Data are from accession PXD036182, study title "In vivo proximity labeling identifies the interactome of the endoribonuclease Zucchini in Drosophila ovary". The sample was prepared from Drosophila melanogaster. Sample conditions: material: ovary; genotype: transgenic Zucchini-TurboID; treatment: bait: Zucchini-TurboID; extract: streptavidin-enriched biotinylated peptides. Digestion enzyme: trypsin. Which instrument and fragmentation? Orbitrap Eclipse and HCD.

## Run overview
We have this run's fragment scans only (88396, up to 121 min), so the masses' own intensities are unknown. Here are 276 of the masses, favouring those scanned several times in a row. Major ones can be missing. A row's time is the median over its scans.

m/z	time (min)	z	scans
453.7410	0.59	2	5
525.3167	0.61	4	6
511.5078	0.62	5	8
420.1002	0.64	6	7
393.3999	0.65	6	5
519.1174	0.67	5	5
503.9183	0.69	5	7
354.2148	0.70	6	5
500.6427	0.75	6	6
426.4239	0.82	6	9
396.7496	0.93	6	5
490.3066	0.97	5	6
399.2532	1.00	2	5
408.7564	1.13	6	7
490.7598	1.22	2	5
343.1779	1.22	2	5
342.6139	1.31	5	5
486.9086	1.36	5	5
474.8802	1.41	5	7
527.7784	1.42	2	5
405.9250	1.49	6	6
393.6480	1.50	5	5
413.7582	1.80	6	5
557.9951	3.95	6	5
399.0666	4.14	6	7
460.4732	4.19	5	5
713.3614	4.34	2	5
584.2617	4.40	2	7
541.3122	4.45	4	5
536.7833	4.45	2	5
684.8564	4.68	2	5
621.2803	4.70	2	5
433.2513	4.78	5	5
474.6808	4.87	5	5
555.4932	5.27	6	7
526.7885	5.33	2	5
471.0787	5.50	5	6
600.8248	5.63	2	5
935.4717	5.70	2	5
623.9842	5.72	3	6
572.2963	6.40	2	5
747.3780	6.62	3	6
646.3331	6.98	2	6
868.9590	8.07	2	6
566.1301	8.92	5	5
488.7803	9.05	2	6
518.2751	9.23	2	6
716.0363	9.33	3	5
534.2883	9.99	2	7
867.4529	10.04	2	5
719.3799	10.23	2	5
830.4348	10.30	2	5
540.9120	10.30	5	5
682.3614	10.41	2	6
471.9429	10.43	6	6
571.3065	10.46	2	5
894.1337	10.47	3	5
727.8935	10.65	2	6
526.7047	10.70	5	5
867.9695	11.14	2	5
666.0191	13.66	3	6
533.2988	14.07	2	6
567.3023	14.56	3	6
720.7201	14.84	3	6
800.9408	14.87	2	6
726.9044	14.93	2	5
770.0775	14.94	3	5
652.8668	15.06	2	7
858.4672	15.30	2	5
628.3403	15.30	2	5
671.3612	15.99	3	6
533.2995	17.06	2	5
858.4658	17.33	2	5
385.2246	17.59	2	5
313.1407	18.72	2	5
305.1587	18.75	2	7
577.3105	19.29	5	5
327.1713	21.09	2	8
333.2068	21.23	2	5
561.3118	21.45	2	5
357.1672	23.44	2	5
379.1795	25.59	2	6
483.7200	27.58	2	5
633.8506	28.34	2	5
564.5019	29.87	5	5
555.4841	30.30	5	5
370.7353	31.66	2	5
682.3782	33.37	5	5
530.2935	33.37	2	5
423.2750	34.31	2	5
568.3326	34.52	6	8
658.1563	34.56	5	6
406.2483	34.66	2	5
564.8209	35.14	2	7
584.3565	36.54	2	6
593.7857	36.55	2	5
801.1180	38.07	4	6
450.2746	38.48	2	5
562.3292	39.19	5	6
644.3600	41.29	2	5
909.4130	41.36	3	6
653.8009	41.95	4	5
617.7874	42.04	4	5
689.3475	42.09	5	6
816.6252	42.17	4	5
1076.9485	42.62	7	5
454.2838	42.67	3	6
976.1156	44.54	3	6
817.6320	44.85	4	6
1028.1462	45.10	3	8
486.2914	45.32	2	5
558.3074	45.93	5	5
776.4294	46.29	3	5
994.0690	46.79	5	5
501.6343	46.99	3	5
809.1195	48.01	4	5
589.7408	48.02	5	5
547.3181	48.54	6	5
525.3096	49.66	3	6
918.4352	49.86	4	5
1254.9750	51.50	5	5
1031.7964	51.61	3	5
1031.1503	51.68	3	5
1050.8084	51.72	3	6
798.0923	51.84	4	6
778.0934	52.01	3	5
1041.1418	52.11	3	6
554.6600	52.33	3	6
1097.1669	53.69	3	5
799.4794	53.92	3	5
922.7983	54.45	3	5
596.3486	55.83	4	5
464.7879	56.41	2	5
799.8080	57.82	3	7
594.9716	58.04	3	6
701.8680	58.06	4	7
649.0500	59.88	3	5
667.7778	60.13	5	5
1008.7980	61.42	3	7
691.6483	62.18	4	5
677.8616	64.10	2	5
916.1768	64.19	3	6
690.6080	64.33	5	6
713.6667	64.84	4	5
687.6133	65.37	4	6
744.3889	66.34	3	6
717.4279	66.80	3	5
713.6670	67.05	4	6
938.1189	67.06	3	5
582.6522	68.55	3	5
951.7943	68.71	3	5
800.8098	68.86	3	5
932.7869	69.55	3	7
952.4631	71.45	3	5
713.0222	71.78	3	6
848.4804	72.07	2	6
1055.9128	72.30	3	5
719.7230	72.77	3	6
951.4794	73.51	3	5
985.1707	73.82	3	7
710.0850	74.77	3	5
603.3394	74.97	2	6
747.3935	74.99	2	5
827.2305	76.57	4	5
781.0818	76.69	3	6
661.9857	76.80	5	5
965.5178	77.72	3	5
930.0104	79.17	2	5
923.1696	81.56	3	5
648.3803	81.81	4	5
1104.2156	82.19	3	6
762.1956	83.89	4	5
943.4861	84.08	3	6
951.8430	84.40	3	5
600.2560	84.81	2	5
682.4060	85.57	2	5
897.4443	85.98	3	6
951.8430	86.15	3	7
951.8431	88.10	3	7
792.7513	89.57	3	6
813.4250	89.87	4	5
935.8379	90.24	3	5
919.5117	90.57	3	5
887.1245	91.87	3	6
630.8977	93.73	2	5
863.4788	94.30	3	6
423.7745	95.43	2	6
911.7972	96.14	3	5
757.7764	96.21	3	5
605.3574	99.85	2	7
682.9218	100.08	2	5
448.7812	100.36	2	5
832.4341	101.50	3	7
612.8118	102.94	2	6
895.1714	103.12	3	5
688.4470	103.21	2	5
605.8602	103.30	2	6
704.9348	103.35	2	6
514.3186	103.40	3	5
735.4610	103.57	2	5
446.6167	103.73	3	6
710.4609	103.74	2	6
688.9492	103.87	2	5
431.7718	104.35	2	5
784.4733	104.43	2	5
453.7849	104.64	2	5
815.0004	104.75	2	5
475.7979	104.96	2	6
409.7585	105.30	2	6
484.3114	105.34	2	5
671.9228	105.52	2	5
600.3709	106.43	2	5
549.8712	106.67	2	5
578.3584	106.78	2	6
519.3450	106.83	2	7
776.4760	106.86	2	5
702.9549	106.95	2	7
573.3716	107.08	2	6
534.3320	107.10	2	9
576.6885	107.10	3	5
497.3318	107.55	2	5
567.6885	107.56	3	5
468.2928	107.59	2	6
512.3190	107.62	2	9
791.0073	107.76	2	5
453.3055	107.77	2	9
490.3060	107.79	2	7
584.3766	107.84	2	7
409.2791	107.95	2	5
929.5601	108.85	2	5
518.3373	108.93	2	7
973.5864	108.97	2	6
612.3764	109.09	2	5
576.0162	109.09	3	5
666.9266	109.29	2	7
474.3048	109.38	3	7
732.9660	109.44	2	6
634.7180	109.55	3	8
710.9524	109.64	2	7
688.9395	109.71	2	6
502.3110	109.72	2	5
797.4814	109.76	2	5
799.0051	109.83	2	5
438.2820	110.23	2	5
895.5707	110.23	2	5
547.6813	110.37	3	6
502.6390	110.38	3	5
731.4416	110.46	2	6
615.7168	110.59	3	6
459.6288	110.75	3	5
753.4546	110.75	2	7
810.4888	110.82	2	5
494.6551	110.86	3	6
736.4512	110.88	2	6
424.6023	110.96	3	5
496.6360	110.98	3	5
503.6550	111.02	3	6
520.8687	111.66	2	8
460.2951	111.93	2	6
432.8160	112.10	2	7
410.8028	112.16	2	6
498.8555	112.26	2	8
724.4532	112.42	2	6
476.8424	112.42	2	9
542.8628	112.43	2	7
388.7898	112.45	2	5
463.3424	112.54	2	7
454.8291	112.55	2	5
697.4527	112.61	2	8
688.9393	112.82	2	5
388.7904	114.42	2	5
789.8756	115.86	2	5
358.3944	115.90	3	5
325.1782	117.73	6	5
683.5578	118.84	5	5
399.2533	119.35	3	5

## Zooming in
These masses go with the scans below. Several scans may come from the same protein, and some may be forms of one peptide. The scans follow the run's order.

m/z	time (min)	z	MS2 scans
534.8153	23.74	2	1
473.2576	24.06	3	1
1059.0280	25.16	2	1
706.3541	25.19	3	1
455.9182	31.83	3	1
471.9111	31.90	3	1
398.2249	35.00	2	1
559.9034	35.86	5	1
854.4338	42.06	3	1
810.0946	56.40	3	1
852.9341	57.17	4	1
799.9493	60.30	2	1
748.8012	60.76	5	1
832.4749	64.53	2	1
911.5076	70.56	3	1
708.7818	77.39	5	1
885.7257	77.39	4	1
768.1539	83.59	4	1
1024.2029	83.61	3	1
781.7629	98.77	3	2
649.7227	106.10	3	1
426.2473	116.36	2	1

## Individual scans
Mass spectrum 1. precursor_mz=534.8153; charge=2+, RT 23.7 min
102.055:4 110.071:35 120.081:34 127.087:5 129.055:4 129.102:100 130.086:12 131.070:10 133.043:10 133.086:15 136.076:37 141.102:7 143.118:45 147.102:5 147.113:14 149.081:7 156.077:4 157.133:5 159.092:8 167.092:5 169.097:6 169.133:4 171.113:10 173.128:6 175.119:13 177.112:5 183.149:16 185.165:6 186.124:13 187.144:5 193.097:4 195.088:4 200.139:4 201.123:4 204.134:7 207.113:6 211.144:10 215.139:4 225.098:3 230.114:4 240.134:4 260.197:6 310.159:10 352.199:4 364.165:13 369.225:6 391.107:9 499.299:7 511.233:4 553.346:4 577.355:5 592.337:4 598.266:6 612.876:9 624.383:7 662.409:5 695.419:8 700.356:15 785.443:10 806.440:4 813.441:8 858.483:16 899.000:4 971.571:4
Peptide candidates: {"PLYAAALPPR": "high, 90%"}
Matched peaks: Y immonium at 136.08 | y1+ at 175.12 | a2+ at 183.15 | b2+ at 211.14 | y3-NH3+ at 352.20 | y3+ at 369.23 | y5+ at 553.35 | y6+ at 624.38 | y7+ at 695.42 | y8+ at 858.48 | y9+ at 971.57

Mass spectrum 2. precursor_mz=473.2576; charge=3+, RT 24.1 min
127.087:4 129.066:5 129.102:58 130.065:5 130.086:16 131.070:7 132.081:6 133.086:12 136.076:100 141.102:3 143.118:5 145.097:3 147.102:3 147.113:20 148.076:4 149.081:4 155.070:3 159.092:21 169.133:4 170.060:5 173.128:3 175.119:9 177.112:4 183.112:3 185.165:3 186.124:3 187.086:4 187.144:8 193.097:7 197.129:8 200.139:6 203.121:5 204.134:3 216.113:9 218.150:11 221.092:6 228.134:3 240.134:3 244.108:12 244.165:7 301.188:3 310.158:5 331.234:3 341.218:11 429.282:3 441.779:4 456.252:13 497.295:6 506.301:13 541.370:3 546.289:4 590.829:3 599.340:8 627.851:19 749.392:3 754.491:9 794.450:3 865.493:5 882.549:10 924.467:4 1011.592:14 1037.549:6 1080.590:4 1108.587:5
Peptide candidates: {"YGWEQGRPLLAK": "very high, 99%"}
Matched peaks: y1-H2O+ at 129.10 | y1-NH3+ at 130.09 | Y immonium at 136.08 | y1+ at 147.11 | W immonium at 159.09 | a2+ at 193.10 | y2-H2O+ at 200.14 | int. GW-CO at 216.11 | y2+ at 218.15 | b2+ at 221.09 | int. GW at 244.11 | y3+ at 331.23 | y8++ at 441.78 | y9-H2O++ at 497.30 | y9++ at 506.30 | y5+ at 541.37 | y10-NH3++ at 590.83 | y10++ at 599.34 | y11++ at 627.85 | y7+ at 754.49 | y8+ at 882.55 | y9+ at 1011.59

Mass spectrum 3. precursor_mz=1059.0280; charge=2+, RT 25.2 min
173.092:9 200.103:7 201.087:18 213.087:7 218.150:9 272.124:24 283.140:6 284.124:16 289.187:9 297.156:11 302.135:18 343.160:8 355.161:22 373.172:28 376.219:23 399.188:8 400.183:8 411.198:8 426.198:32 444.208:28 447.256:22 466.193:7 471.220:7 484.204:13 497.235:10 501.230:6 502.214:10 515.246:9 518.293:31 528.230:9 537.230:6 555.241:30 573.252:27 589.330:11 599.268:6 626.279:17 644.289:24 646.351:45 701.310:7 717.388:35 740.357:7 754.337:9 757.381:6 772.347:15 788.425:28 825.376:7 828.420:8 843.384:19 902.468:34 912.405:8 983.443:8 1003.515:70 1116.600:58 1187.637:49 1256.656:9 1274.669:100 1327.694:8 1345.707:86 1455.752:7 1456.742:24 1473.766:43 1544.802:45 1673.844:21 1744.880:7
Peptide candidates: {"AAETAEAQASALTNAAGAAASAAK": "very high, 99%"}
Matched peaks: int. TA at 173.09 | int. AQ at 200.10 | int. AE at 201.09 | y2+ at 218.15 | b3+ at 272.12 | int. AET-H2O at 284.12 | y3+ at 289.19 | int. AET at 302.14 | b4-H2O+ at 355.16 | b4+ at 373.17 | y4+ at 376.22 | int. AEAQ at 400.18 | b5-H2O+ at 426.20 | b5+ at 444.21 | y5+ at 447.26 | y6+ at 518.29 | b6-H2O+ at 555.24 | b6+ at 573.25 | y7+ at 589.33 | b7-H2O+ at 626.28 | b7+ at 644.29 | y8+ at 646.35 | y9+ at 717.39 | b8-H2O+ at 754.34 | b8+ at 772.35 | y10+ at 788.43 | b9-H2O+ at 825.38 | y19-H2O++ at 828.42 | b9+ at 843.38 | y11+ at 902.47 | b10-H2O+ at 912.41 | b11-H2O+ at 983.44 | y12+ at 1003.52 | y13+ at 1116.60 | y14+ at 1187.64 | y15-H2O+ at 1256.66 | y15+ at 1274.67 | y16-H2O+ at 1327.69 | y16+ at 1345.71 | y17-H2O+ at 1455.75 | y17-NH3+ at 1456.74 | y17+ at 1473.77 | y18+ at 1544.80 | y19+ at 1673.84 | y20+ at 1744.88

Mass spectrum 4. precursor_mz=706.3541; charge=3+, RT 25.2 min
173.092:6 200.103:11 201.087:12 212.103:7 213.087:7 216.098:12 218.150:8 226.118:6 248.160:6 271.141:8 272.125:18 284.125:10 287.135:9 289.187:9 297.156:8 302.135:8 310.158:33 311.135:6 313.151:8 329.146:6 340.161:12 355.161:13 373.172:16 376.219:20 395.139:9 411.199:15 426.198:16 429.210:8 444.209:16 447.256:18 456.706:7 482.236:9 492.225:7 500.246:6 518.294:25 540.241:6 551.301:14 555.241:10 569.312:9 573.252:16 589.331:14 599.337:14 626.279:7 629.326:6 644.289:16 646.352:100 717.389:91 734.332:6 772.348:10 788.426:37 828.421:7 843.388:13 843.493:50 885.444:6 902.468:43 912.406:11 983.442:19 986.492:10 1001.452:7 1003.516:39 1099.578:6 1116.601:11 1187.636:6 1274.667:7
Same neutral mass as scan 3, at another charge and at about the same time. Shared peaks include that scan's y8+, y9+, y10+, y11+, y12+, y13+, y14+ and y15+.
Peptide candidates: {"AAETAEAQASALTNAAGAAASAAK": "very high, 99%"}
Matched peaks: int. TA at 173.09 | int. AQ at 200.10 | int. AE at 201.09 | int. TN at 216.10 | y2+ at 218.15 | int. AQA at 271.14 | b3+ at 272.13 | int. AET-H2O at 284.13 | int. QAS at 287.14 | y3+ at 289.19 | int. AET at 302.14 | int. EAQ-H2O at 311.14 | int. EAQ at 329.15 | b4-H2O+ at 355.16 | b4+ at 373.17 | y4+ at 376.22 | b5-H2O+ at 426.20 | b5+ at 444.21 | y5+ at 447.26 | y6+ at 518.29 | b6-H2O+ at 555.24 | b6+ at 573.25 | y7+ at 589.33 | b7-H2O+ at 626.28 | y8-NH3+ at 629.33 | b7+ at 644.29 | y8+ at 646.35 | y9+ at 717.39 | b8+ at 772.35 | y10+ at 788.43 | y19-H2O++ at 828.42 | b9+ at 843.39 | y11-NH3+ at 885.44 | y11+ at 902.47 | b10-H2O+ at 912.41 | b11-H2O+ at 983.44 | y12-NH3+ at 986.49 | b11+ at 1001.45 | y12+ at 1003.52 | y13-NH3+ at 1099.58 | y13+ at 1116.60 | y14+ at 1187.64 | y15+ at 1274.67

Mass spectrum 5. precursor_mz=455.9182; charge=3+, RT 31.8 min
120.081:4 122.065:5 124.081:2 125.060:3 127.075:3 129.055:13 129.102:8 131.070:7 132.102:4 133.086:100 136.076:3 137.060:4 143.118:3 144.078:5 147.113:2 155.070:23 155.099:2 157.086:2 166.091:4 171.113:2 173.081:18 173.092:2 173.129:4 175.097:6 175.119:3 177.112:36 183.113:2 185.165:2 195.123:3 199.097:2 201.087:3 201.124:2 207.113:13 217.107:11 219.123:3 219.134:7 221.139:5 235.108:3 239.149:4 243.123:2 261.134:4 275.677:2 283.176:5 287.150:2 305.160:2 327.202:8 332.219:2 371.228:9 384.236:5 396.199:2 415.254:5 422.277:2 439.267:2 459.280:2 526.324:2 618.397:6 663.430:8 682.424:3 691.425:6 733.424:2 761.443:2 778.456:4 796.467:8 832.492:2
Peptide candidates: {"SFVAEVDPVFKK": "high, 90%"}
Matched peaks: F immonium at 120.08 | y1-H2O+ at 129.10 | y1+ at 147.11 | a2+ at 207.11 | b2+ at 235.11 | y3+ at 422.28 | y5+ at 618.40 | y6+ at 733.42 | y7+ at 832.49

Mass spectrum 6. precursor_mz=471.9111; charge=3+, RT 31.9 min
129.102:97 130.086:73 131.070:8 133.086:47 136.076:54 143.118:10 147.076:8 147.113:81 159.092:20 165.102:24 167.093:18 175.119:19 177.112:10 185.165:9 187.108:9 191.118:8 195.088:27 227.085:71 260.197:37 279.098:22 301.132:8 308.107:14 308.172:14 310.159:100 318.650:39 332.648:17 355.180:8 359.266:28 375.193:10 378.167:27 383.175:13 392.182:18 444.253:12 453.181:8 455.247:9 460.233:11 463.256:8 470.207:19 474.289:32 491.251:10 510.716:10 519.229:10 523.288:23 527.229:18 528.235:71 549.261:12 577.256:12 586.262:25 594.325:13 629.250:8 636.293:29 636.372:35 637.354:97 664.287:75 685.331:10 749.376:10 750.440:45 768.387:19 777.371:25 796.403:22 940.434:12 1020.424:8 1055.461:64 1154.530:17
Peptide candidates: {"DK(bio)GHIYDVLK": "moderate, 75%"}
Matched peaks: y1-H2O+ at 129.10 | y1-NH3+ at 130.09 | Y immonium at 136.08 | y1+ at 147.11 | int. GH-CO at 167.09 | int. GH at 195.09 | y2+ at 260.20 | int. YD at 279.10 | int. GHI at 308.17 | b4++ at 332.65 | y3+ at 359.27 | int. YDV at 378.17 | int. IYD at 392.18 | y7++ at 444.25 | b2-NH3+ at 453.18 | b2+ at 470.21 | y4+ at 474.29 | int. IYDV at 491.25 | b7-H2O++ at 519.23 | b3+ at 527.23 | b7++ at 528.24 | int. K(bio)GH at 549.26 | a4+ at 636.29 | y5+ at 637.35 | b4+ at 664.29 | a5+ at 749.38 | y6+ at 750.44 | b5+ at 777.37 | b6+ at 940.43 | b7+ at 1055.46 | b8+ at 1154.53

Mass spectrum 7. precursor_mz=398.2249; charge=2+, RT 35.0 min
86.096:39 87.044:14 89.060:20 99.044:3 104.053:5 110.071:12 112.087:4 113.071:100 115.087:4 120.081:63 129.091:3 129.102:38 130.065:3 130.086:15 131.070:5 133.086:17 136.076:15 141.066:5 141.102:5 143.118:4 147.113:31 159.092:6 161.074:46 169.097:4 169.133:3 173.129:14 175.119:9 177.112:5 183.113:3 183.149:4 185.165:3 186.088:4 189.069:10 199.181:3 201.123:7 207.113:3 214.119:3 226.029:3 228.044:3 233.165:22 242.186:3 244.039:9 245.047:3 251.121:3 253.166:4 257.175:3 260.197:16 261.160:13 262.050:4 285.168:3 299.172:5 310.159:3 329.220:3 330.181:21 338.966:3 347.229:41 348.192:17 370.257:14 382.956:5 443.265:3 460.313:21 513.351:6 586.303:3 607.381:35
Peptide candidates: {"GMFISIK": "very high, 98%"}
Matched peaks: L/I immonium at 86.10 | M immonium at 104.05 | F immonium at 120.08 | y1-H2O+ at 129.10 | y1-NH3+ at 130.09 | y1+ at 147.11 | a2+ at 161.07 | int. IS-CO at 173.13 | int. IS-H2O at 183.11 | b2+ at 189.07 | int. IS at 201.12 | int. FI-CO at 233.17 | y2-H2O+ at 242.19 | y2+ at 260.20 | int. FI at 261.16 | y3-H2O+ at 329.22 | int. FIS-H2O at 330.18 | y3+ at 347.23 | int. FIS at 348.19 | y4+ at 460.31 | y5+ at 607.38

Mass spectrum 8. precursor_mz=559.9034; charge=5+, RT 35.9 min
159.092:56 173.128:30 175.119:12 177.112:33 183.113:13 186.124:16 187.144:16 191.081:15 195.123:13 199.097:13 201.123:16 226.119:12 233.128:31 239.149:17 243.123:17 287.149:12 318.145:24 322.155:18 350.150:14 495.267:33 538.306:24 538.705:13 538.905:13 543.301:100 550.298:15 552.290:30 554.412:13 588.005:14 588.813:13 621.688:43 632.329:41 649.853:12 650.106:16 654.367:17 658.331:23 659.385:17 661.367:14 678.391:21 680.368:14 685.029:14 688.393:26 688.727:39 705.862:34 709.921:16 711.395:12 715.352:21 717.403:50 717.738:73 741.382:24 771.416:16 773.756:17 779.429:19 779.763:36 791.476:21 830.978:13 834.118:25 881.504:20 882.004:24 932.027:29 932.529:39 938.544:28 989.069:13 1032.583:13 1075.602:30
Peptide candidates: {"AAGPYWSSLTTDKTKLHFLKANFAK": "very high, 99%"}
Matched peaks: W immonium at 159.09 | y3++ at 183.11 | y2-NH3+ at 201.12 | int. AGP at 226.12 | int. GPY at 318.15 | y9++ at 538.31 | y5+ at 550.30 | y15+++ at 588.01 | y16+++ at 621.69 | y17+++ at 659.39 | y6-NH3+ at 661.37 | y6+ at 678.39 | y18+++ at 688.39 | y18+++ 13C at 688.73 | y19+++ at 717.40 | y19+++ 13C at 717.74 | y20+++ at 779.43 | y20+++ 13C at 779.76 | y7+ at 791.48 | y14++ at 830.98 | y15++ at 881.50 | y15++ 13C at 882.00 | y16++ at 932.03 | y16++ 13C at 932.53 | y8+ at 938.54 | y9+ at 1075.60

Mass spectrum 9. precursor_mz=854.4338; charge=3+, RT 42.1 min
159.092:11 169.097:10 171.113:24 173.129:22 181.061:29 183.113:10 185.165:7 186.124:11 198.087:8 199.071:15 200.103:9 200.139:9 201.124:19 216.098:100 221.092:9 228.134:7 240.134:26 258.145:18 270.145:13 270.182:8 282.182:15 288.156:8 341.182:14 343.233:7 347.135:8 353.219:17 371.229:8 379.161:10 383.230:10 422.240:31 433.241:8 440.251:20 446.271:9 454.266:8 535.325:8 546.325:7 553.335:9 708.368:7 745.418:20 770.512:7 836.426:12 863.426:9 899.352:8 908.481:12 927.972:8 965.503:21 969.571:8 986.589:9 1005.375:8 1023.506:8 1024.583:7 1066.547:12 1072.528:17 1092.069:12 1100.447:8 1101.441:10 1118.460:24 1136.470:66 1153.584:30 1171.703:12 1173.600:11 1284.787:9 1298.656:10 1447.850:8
Peptide candidates: {"SQYGGSYGENAYLK(cam)TDAKLGVVAI": "low, 40%"}
Matched peaks: b2-H2O+ at 198.09 | b2-NH3+ at 199.07 | b2+ at 216.10 | int. LGV at 270.18 | b3+ at 379.16 | y8+ at 770.51 | y10+ at 986.59 | y21++ at 1092.07 | y11+ at 1171.70 | y22++ at 1173.60 | y12+ at 1284.79 | y13+ at 1447.85

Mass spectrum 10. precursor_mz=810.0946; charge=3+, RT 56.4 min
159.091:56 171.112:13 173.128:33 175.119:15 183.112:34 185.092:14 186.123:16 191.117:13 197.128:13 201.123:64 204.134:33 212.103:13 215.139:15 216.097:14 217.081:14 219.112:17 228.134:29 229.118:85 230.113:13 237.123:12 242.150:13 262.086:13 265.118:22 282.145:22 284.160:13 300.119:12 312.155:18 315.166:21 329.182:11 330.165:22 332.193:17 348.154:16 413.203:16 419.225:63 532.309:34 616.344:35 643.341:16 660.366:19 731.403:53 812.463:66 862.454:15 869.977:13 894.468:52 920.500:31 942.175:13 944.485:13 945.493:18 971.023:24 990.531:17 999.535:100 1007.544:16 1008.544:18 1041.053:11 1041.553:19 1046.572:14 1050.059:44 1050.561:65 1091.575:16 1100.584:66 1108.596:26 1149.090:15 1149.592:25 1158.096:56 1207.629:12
Peptide candidates: {"IDTTGTTDLRVFTLYAQLSQGK": "very high, 99%"}
Matched peaks: y2-H2O+ at 186.12 | int. TL-H2O at 197.13 | a2+ at 201.12 | y2+ at 204.13 | int. TL at 215.14 | int. SQ at 216.10 | int. DT at 217.08 | b2+ at 229.12 | int. QL at 242.15 | b3-H2O+ at 312.16 | y3-NH3+ at 315.17 | int. QLS at 329.18 | b3+ at 330.17 | y3+ at 332.19 | b4-H2O+ at 413.20 | y4+ at 419.23 | y5+ at 532.31 | y6-NH3+ at 643.34 | y6+ at 660.37 | y7+ at 731.40 | y14++ at 812.46 | y15++ at 869.98 | y8+ at 894.47 | y16++ at 920.50 | y17++ at 971.02 | y9-NH3+ at 990.53 | y18++ at 999.54 | y9+ at 1007.54 | y9+ 13C at 1008.54 | y19-H2O++ at 1041.05 | y19-NH3++ at 1041.55 | y19++ at 1050.06 | y19++ 13C at 1050.56 | y10-NH3+ at 1091.58 | y20++ at 1100.58 | y10+ at 1108.60 | y21-H2O++ at 1149.09 | y21-NH3++ at 1149.59 | y21++ at 1158.10

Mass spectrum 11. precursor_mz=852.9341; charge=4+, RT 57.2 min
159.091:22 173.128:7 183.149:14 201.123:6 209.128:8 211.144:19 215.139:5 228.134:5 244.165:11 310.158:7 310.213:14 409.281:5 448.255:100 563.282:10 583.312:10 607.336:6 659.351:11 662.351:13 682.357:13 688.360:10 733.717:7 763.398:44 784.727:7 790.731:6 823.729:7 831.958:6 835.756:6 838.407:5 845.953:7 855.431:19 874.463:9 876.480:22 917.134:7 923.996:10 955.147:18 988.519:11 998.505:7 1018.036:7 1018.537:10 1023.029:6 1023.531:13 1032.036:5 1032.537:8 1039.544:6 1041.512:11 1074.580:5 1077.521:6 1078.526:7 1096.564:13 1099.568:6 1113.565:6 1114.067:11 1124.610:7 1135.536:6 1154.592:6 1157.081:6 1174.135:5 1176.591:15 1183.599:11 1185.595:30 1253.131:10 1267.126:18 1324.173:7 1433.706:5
Peptide candidates: {"(pyro)-QEVQKLARVVGSQFHGVESYSGYLTVDPGFK": "high, 90%"}
Matched peaks: int. TV-CO at 173.13 | int. TV at 201.12 | int. LT at 215.14 | int. VQ at 228.13 | y4+ at 448.26 | y5+ at 563.28 | b16+++ at 583.31 | b18+++ at 659.35 | y6+ at 662.35 | b19+++ at 688.36 | y7+ at 763.40 | b22+++ at 790.73 | b15++ at 845.95 | b16++ at 874.46 | y8+ at 876.48 | b17++ at 924.00 | b18++ at 988.52 | b19-H2O++ at 1023.03 | b19-NH3++ at 1023.53 | b19++ at 1032.04 | b19++ 13C at 1032.54 | y9+ at 1039.54 | y10+ at 1096.56 | b20++ at 1113.57 | b20++ 13C at 1114.07 | b21++ at 1157.08 | b22-H2O++ at 1176.59 | y11+ at 1183.60 | b22++ at 1185.60 | b23++ at 1267.13

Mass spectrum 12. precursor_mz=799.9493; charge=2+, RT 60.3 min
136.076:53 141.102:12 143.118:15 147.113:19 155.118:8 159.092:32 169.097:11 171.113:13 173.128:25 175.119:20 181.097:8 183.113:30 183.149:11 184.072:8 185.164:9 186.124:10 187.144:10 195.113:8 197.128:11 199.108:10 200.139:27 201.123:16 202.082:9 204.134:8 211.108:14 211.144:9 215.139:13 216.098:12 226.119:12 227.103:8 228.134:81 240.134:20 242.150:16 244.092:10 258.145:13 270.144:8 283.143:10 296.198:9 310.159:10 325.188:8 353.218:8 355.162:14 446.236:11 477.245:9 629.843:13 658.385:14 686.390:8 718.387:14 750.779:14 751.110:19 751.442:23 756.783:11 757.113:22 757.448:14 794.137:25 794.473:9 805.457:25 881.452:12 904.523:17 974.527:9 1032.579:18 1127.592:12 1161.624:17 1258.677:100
Peptide candidates: {"LNIPEQVFLVAAER": "very high, 99%"}
Matched peaks: y1+ at 175.12 | a2+ at 200.14 | b2-NH3+ at 211.11 | b2+ at 228.13 | int. VAA at 242.15 | int. NIP at 325.19 | int. PEQ at 355.16 | y4+ at 446.24 | y11++ at 629.84 | y6+ at 658.39 | y12++ at 686.39 | y7+ at 805.46 | y8+ at 904.52 | y9+ at 1032.58 | y10+ at 1161.62 | y11+ at 1258.68

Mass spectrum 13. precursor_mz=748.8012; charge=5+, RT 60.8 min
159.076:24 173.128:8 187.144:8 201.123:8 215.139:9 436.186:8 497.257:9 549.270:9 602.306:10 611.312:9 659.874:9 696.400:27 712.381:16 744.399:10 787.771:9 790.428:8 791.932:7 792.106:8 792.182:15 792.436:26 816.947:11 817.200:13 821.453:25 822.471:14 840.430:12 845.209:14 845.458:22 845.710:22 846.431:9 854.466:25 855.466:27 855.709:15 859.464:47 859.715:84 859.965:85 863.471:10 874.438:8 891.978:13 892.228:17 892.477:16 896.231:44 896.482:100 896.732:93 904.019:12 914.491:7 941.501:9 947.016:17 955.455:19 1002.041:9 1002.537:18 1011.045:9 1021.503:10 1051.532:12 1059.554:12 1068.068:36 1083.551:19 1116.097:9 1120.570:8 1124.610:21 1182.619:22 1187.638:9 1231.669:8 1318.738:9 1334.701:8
Peptide candidates: unidentified

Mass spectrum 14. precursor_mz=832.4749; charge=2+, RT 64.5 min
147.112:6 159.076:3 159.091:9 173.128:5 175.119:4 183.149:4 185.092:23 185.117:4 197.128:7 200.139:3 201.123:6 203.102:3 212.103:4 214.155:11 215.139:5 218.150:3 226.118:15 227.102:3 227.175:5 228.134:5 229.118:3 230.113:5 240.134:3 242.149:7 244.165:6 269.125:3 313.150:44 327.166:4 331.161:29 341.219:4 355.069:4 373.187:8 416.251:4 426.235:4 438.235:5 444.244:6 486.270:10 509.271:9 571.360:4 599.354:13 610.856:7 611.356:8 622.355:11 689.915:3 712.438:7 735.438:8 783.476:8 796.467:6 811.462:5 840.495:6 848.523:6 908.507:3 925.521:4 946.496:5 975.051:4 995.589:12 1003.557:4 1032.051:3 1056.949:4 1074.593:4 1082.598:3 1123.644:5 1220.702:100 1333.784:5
Peptide candidates: {"TTQIPQFLLLAGYAK": "very high, 99%"}
Matched peaks: y1+ at 147.11 | b2-H2O+ at 185.09 | y2-H2O+ at 200.14 | y2-NH3+ at 201.12 | b2+ at 203.10 | int. TQ-H2O at 212.10 | int. QI-CO at 214.16 | y2+ at 218.15 | int. PQ at 226.12 | int. LL at 227.18 | int. TQ at 230.11 | int. QI at 242.15 | b3-H2O+ at 313.15 | b3+ at 331.16 | int. PQF at 373.19 | y8-NH3++ at 416.25 | b4-H2O+ at 426.24 | y4+ at 438.24 | b4+ at 444.24 | int. IPQF at 486.27 | y5+ at 509.27 | int. PQFLL at 599.35 | y11++ at 610.86 | y11++ 13C at 611.36 | y6+ at 622.36 | int. PQFLLL at 712.44 | y7+ at 735.44 | y8+ at 848.52 | y9+ at 995.59 | y10+ at 1123.64 | y11+ at 1220.70 | y12+ at 1333.78

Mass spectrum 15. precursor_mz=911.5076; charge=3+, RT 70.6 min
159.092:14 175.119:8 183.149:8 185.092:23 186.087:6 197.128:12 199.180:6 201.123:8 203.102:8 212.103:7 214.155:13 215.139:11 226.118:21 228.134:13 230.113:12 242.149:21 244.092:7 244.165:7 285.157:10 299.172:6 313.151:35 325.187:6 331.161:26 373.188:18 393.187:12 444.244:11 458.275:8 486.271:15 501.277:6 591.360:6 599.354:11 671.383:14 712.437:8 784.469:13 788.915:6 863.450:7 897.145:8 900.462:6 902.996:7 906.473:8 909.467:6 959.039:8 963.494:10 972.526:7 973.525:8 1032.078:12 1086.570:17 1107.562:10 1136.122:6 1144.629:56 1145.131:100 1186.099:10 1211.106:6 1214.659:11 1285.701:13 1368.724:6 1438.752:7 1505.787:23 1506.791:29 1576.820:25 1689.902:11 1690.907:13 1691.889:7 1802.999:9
Peptide candidates: {"TTQIPQFLLLAGYAKNGMIGITQPR with an M+1 precursor": "very high, 99%"}
Matched peaks: y1+ at 175.12 | b2-H2O+ at 185.09 | int. IT-H2O at 197.13 | b2+ at 203.10 | int. TQ-H2O at 212.10 | int. QI-CO at 214.16 | int. IT at 215.14 | int. PQ at 226.12 | int. TQ at 230.11 | int. QI at 242.15 | y5-NH3++ at 299.17 | b3-H2O+ at 313.15 | b3+ at 331.16 | int. PQF at 373.19 | b4+ at 444.24 | int. IPQF at 486.27 | y4+ at 501.28 | int. PQFLL at 599.35 | y6+ at 671.38 | int. PQFLLL at 712.44 | y7+ at 784.47 | y15++ at 788.92 | y9+ at 972.53 | y9+ 13C at 973.53 | y19++ at 1032.08 | y10+ at 1086.57 | y21-NH3++ at 1136.12 | y21++ at 1144.63 | y21++ 13C at 1145.13 | y11+ at 1214.66 | y12+ at 1285.70 | y14+ at 1505.79 | y14+ 13C at 1506.79 | y15+ at 1576.82 | y16+ at 1689.90 | y16+ 13C at 1690.91 | y17+ at 1803.00

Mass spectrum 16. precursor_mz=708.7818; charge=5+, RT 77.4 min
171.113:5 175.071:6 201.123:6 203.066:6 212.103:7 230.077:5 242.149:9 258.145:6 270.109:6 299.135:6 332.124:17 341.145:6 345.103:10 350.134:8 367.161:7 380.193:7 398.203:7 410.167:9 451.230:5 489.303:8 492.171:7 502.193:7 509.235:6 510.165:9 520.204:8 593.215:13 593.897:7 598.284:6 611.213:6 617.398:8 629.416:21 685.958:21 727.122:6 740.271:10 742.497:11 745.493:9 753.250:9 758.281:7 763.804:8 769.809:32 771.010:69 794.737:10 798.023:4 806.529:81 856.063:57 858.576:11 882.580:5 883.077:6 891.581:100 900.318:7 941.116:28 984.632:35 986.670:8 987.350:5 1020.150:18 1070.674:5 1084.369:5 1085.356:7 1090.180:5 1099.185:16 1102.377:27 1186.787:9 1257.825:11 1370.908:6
Peptide candidates: {"DSFC(cam)TFNDDIQGTASVAVAGLLASLKIKKTQLK": "very high, 99%"}
Matched peaks: int. VA at 171.11 | a2+ at 175.07 | int. SL at 201.12 | b2+ at 203.07 | int. ND at 230.08 | int. IQ at 242.15 | int. ASV at 258.15 | b3-H2O+ at 332.12 | int. NDD at 345.10 | b3+ at 350.13 | y4+ at 489.30 | int. FNDD at 492.17 | b4+ at 510.17 | y10++ at 593.90 | b5+ at 611.21 | y5+ at 617.40 | y11++ at 629.42 | y12++ at 685.96 | b6-H2O+ at 740.27 | y13++ at 742.50 | y6+ at 745.49 | b6+ at 758.28 | y14++ at 771.01 | y15-NH3++ at 798.02 | y15++ at 806.53 | y16++ at 856.06 | y7+ at 858.58 | y17-H2O++ at 882.58 | y17-NH3++ at 883.08 | y17++ at 891.58 | y18++ at 941.12 | y19++ at 984.63 | y8+ at 986.67 | b8+ at 987.35 | y20++ at 1020.15 | y21++ at 1070.67 | b9-H2O+ at 1084.37 | b9-NH3+ at 1085.36 | y22-H2O++ at 1090.18 | y22++ at 1099.19 | b9+ at 1102.38 | y10+ at 1186.79 | y11+ at 1257.83 | y12+ at 1370.91

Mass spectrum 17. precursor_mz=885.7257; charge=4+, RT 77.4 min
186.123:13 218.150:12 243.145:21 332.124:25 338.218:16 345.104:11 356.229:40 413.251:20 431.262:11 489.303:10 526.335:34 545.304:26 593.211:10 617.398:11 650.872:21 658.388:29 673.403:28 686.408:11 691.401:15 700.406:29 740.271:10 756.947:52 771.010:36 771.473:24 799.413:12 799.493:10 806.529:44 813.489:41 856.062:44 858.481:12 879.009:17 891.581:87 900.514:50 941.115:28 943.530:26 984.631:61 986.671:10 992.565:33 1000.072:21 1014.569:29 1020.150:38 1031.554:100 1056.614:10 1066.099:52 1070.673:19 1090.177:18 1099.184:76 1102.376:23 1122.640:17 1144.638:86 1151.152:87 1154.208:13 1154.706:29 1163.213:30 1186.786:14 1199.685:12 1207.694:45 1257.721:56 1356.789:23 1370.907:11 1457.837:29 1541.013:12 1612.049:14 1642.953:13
The same neutral mass as scan 16, in a different charge state and at about the same time. The peaks in common include scan 16's y15++, y16++, y17++, y18++, y19++, y20++, y21++ and y22++.
Peptide candidates: {"DSFC(cam)TFNDDIQGTASVAVAGLLASLKIKKTQLK": "very high, 99%"}
Matched peaks: b3-H2O+ at 332.12 | int. NDD at 345.10 | y4+ at 489.30 | y5+ at 617.40 | b6-H2O+ at 740.27 | y14++ at 771.01 | y15++ at 806.53 | y16++ at 856.06 | y17++ at 891.58 | y18++ at 941.12 | y19++ at 984.63 | y8+ at 986.67 | y20++ at 1020.15 | y21++ at 1070.67 | y22-H2O++ at 1090.18 | y22++ at 1099.18 | b9+ at 1102.38 | y23-H2O++ at 1154.21 | y23-NH3++ at 1154.71 | y23++ at 1163.21 | y10+ at 1186.79 | y12+ at 1370.91 | y14+ at 1541.01 | y15+ at 1612.05
Looks chimeric with: GGKIGLFGGAGVGKTVLIMELINNVAK/3 at m/z 886.18, with y2+ at 218.15 | b3+ at 243.15 | b4+ at 356.23 | b5+ at 413.25 | y4+ at 431.26 | b6+ at 526.34 | y5+ at 545.30 | y6+ at 658.39 | b7+ at 673.40 | y7+ at 771.47 | b10+ at 858.48 | y8+ at 900.51 | b12+ at 1014.57 | y9+ at 1031.55 | y10+ at 1144.64 | b14+ at 1199.69 | y11+ at 1257.72 | y12+ at 1356.79 | y13+ at 1457.84 | y15+ at 1642.95

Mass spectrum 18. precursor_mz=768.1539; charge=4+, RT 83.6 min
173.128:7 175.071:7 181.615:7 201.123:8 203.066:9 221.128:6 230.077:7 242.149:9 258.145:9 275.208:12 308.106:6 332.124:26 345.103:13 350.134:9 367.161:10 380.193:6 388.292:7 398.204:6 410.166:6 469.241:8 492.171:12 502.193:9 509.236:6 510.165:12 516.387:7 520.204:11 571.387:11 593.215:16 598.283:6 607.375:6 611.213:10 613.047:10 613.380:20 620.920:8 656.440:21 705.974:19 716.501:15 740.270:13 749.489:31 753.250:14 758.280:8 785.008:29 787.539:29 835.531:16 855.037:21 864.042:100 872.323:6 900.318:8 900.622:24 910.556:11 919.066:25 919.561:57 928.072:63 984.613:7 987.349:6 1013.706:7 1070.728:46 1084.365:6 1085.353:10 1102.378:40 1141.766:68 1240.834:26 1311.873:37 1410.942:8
Against scan 16, this peptide measures about 470.29 Da lighter. The peaks in common include scan 16's b2+, b3+, b4+, b5+, b6+, b8+ and b9+. Moved by the same mass: scan 16's y6+ to 275.21 (y2+ here), y7+ to 388.29 (y3+ here), y8+ to 516.39 (y4+ here), y10+ to 716.50 (y6+ here), y11+ to 787.54 (y7+ here).
Peptide candidates: {"DSFC(cam)TFNDDIQGTASVAVAGLLASLKIKK": "very high, 99%"}
Matched peaks: int. SL-CO at 173.13 | a2+ at 175.07 | int. SL at 201.12 | b2+ at 203.07 | int. ND at 230.08 | int. IQ at 242.15 | int. ASV at 258.15 | y2+ at 275.21 | int. FC(cam) at 308.11 | b3-H2O+ at 332.12 | int. NDD at 345.10 | b3+ at 350.13 | y3+ at 388.29 | int. FNDD at 492.17 | b4+ at 510.17 | y4+ at 516.39 | y11++ at 571.39 | b5+ at 611.21 | y12++ at 620.92 | y13++ at 656.44 | y14++ at 705.97 | y6+ at 716.50 | b6-H2O+ at 740.27 | y15++ at 749.49 | b6+ at 758.28 | y16++ at 785.01 | y7+ at 787.54 | y17++ at 835.53 | y18-H2O++ at 855.04 | y18++ at 864.04 | b7+ at 872.32 | y8+ at 900.62 | y19-H2O++ at 919.07 | y19-NH3++ at 919.56 | y19++ at 928.07 | y20++ at 984.61 | b8+ at 987.35 | y9+ at 1013.71 | y10+ at 1070.73 | b9-H2O+ at 1084.37 | b9-NH3+ at 1085.35 | b9+ at 1102.38 | y11+ at 1141.77 | y12+ at 1240.83 | y13+ at 1311.87 | y14+ at 1410.94

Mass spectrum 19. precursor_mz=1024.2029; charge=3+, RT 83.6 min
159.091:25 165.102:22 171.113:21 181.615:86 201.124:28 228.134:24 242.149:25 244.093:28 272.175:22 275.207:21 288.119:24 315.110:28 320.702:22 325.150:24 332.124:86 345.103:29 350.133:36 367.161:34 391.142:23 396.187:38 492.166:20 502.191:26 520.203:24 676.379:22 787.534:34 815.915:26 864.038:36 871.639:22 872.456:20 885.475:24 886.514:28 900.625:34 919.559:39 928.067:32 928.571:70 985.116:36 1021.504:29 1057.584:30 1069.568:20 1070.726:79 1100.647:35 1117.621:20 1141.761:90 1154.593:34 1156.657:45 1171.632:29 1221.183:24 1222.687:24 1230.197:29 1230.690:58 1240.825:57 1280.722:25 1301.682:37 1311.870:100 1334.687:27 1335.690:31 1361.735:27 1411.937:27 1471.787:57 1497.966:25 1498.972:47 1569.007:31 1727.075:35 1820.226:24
Peptide candidates: {"DSFC(cam)TFNDDIQGTASVAVAGLLASLKIKK with an M+1 precursor": "very high, 99%"}
Matched peaks: int. VAG at 228.13 | int. AVA at 242.15 | y2+ at 275.21 | b3-H2O+ at 332.12 | int. NDD at 345.10 | b3+ at 350.13 | y7+ at 787.53 | y18++ at 864.04 | y8+ at 900.63 | y19-NH3++ at 919.56 | y19++ at 928.07 | y19++ 13C at 928.57 | y10+ at 1070.73 | y11+ at 1141.76 | y23++ at 1156.66 | y24-H2O++ at 1221.18 | y24++ at 1230.20 | y24++ 13C at 1230.69 | y12+ at 1240.83 | y25++ at 1280.72 | y13+ at 1311.87 | y15+ at 1497.97 | y15+ 13C at 1498.97 | y16+ at 1569.01 | y18+ at 1727.08

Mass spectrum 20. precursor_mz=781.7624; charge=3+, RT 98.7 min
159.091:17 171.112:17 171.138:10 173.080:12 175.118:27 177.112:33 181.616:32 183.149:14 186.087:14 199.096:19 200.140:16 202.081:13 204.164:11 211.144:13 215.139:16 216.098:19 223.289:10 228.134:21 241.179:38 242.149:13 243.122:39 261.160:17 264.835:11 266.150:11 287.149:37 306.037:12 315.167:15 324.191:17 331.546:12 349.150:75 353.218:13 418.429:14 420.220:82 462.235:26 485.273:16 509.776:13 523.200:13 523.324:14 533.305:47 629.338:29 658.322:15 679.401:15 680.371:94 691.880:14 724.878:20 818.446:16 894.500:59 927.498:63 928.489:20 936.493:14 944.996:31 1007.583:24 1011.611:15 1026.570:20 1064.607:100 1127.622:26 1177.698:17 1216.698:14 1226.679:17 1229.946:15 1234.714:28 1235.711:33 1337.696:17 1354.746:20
Peptide candidates: {"NSFLYGISGGIGIGLLTFLGTSR": "very high, 99%"}
Matched peaks: y1+ at 175.12 | b2+ at 202.08 | int. GGI at 228.13 | int. GISG at 315.17 | b3+ at 349.15 | y4+ at 420.22 | b4+ at 462.24 | y5+ at 533.31 | y6+ at 680.37 | y8+ at 894.50 | y9+ at 1007.58 | y10+ at 1064.61 | y11+ at 1177.70 | y12-H2O+ at 1216.70 | y12+ at 1234.71 | y12+ 13C at 1235.71

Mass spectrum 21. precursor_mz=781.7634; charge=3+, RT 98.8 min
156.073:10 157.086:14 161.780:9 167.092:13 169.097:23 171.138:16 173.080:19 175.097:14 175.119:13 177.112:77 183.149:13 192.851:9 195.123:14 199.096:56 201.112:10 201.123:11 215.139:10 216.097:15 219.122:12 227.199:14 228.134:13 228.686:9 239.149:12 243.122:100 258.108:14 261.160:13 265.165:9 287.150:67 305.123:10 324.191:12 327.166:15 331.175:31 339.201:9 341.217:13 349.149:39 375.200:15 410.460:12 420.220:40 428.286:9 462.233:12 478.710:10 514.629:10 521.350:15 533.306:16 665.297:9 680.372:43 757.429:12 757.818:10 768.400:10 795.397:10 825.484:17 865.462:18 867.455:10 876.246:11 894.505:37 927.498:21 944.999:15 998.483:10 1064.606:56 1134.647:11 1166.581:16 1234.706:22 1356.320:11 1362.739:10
The same precursor as scan 20 and at about the same time. Recurring here: that scan's b4+, y1+, y4+, y5+, y6+, y8+, y10+ and y12+.
Peptide candidates: {"NSFLYGISGGIGIGLLTFLGTSR": "very high, 99%"}
Matched peaks: y1+ at 175.12 | int. GGI at 228.13 | int. GIGI at 341.22 | b3+ at 349.15 | y4+ at 420.22 | b4+ at 462.23 | y5+ at 533.31 | b6-NH3+ at 665.30 | y6+ at 680.37 | b7+ at 795.40 | y8+ at 894.51 | y10+ at 1064.61 | b12+ at 1166.58 | y12+ at 1234.71

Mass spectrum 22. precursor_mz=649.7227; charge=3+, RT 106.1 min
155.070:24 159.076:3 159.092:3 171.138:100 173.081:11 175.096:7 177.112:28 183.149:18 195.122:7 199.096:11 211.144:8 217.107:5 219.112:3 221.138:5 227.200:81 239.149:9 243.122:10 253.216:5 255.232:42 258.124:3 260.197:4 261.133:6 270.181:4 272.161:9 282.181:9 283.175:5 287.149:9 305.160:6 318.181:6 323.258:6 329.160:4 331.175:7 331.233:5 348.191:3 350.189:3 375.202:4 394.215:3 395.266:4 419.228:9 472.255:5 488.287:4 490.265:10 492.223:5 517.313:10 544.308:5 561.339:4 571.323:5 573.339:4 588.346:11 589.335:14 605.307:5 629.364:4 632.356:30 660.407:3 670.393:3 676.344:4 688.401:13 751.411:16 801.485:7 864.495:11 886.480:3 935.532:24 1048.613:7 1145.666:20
Peptide candidates: {"TGLFAVVLPIALYAWALK with an M+1 precursor": "high, 90%"}
Matched peaks: b2+ at 159.08 | W immonium at 159.09 | y2+ at 260.20 | int. AVV at 270.18 | b3+ at 272.16 | int. PIA at 282.18 | int. GLF at 318.18 | int. AWA at 329.16 | y3+ at 331.23 | int. ALY at 348.19 | int. LPIA at 395.27 | b4+ at 419.23 | b5-H2O+ at 472.26 | b5+ at 490.27 | int. YAWA at 492.22 | y4+ at 517.31 | a6+ at 561.34 | b6-H2O+ at 571.32 | y10++ at 573.34 | y5+ at 588.35 | b6+ at 589.34 | int. PIALYA at 629.36 | a7+ at 660.41 | b7-H2O+ at 670.39 | b7+ at 688.40 | y6+ at 751.41 | b8+ at 801.49 | y7+ at 864.50 | y8+ at 935.53 | y9+ at 1048.61 | y10+ at 1145.67

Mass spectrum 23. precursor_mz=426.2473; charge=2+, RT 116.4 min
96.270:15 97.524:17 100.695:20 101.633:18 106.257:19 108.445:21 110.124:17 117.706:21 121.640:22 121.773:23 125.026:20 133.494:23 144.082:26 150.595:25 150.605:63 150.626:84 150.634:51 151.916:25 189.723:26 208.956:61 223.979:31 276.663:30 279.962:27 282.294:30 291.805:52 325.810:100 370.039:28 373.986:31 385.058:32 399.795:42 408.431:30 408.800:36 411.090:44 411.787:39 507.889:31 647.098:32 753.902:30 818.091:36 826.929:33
Peptide candidates: unassigned

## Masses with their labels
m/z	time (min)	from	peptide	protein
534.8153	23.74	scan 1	PLYAAALPPR	Cp16
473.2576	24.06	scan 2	YGWEQGRPLLAK	Cp16
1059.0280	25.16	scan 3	AAETAEAQASALTNAAGAAASAAK	Cp16
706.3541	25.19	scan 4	AAETAEAQASALTNAAGAAASAAK	Cp16
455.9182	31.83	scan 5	SFVAEVDPVFKK	Cp16
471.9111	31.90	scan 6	DK(bio)GHIYDVLK (uncertain)	Men, if the peptide is right
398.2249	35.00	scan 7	GMFISIK	Men
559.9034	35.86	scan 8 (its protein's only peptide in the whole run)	AAGPYWSSLTTDKTKLHFLKANFAK	cPges (rests on one peptide)
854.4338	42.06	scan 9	SQYGGSYGENAYLK(cam)TDAKLGVVAI (only a guess)	Cp16, if the peptide is right
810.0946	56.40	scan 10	IDTTGTTDLRVFTLYAQLSQGK	ath
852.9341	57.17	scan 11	(pyro)-QEVQKLARVVGSQFHGVESYSGYLTVDPGFK	Carboxypeptidase (Q9VDT5)
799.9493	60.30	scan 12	LNIPEQVFLVAAER	Men
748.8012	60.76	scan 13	unknown	-
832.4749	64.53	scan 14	TTQIPQFLLLAGYAK	ath
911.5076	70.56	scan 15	TTQIPQFLLLAGYAKNGMIGITQPR with an M+1 precursor	ath
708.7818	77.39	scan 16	DSFC(cam)TFNDDIQGTASVAVAGLLASLKIKKTQLK	Men
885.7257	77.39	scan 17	DSFC(cam)TFNDDIQGTASVAVAGLLASLKIKKTQLK	Men
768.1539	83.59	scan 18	DSFC(cam)TFNDDIQGTASVAVAGLLASLKIKK	Men
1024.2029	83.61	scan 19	DSFC(cam)TFNDDIQGTASVAVAGLLASLKIKK with an M+1 precursor	Men
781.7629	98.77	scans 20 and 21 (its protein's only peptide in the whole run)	NSFLYGISGGIGIGLLTFLGTSR	l(3)87Df (rests on one peptide)
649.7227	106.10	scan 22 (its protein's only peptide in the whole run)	TGLFAVVLPIALYAWALK with an M+1 precursor	ND-B15 (rests on one peptide)
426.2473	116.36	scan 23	unknown	-

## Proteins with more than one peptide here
- Scans 1, 2, 3, 4 and 5: 4 peptides of Chorion protein S16 (Cp16, P22977). These scans cover residues 40-63, 75-86 and 93-114 of its 138 residues. Scan 9 may belong here too.
- Scans 7, 12, 16, 17, 18 and 19: 4 peptides of Malic enzyme (Men, Q9NIW2). These scans cover residues 325-331, 464-496 and 675-688 of its 763 residues. Scan 6 may belong here too.
- Scans 10, 14 and 15: 3 peptides of ATP-dependent RNA helicase DHX33 (ath, Q9VL25). These scans cover residues 98-122 and 307-328 of its 694 residues.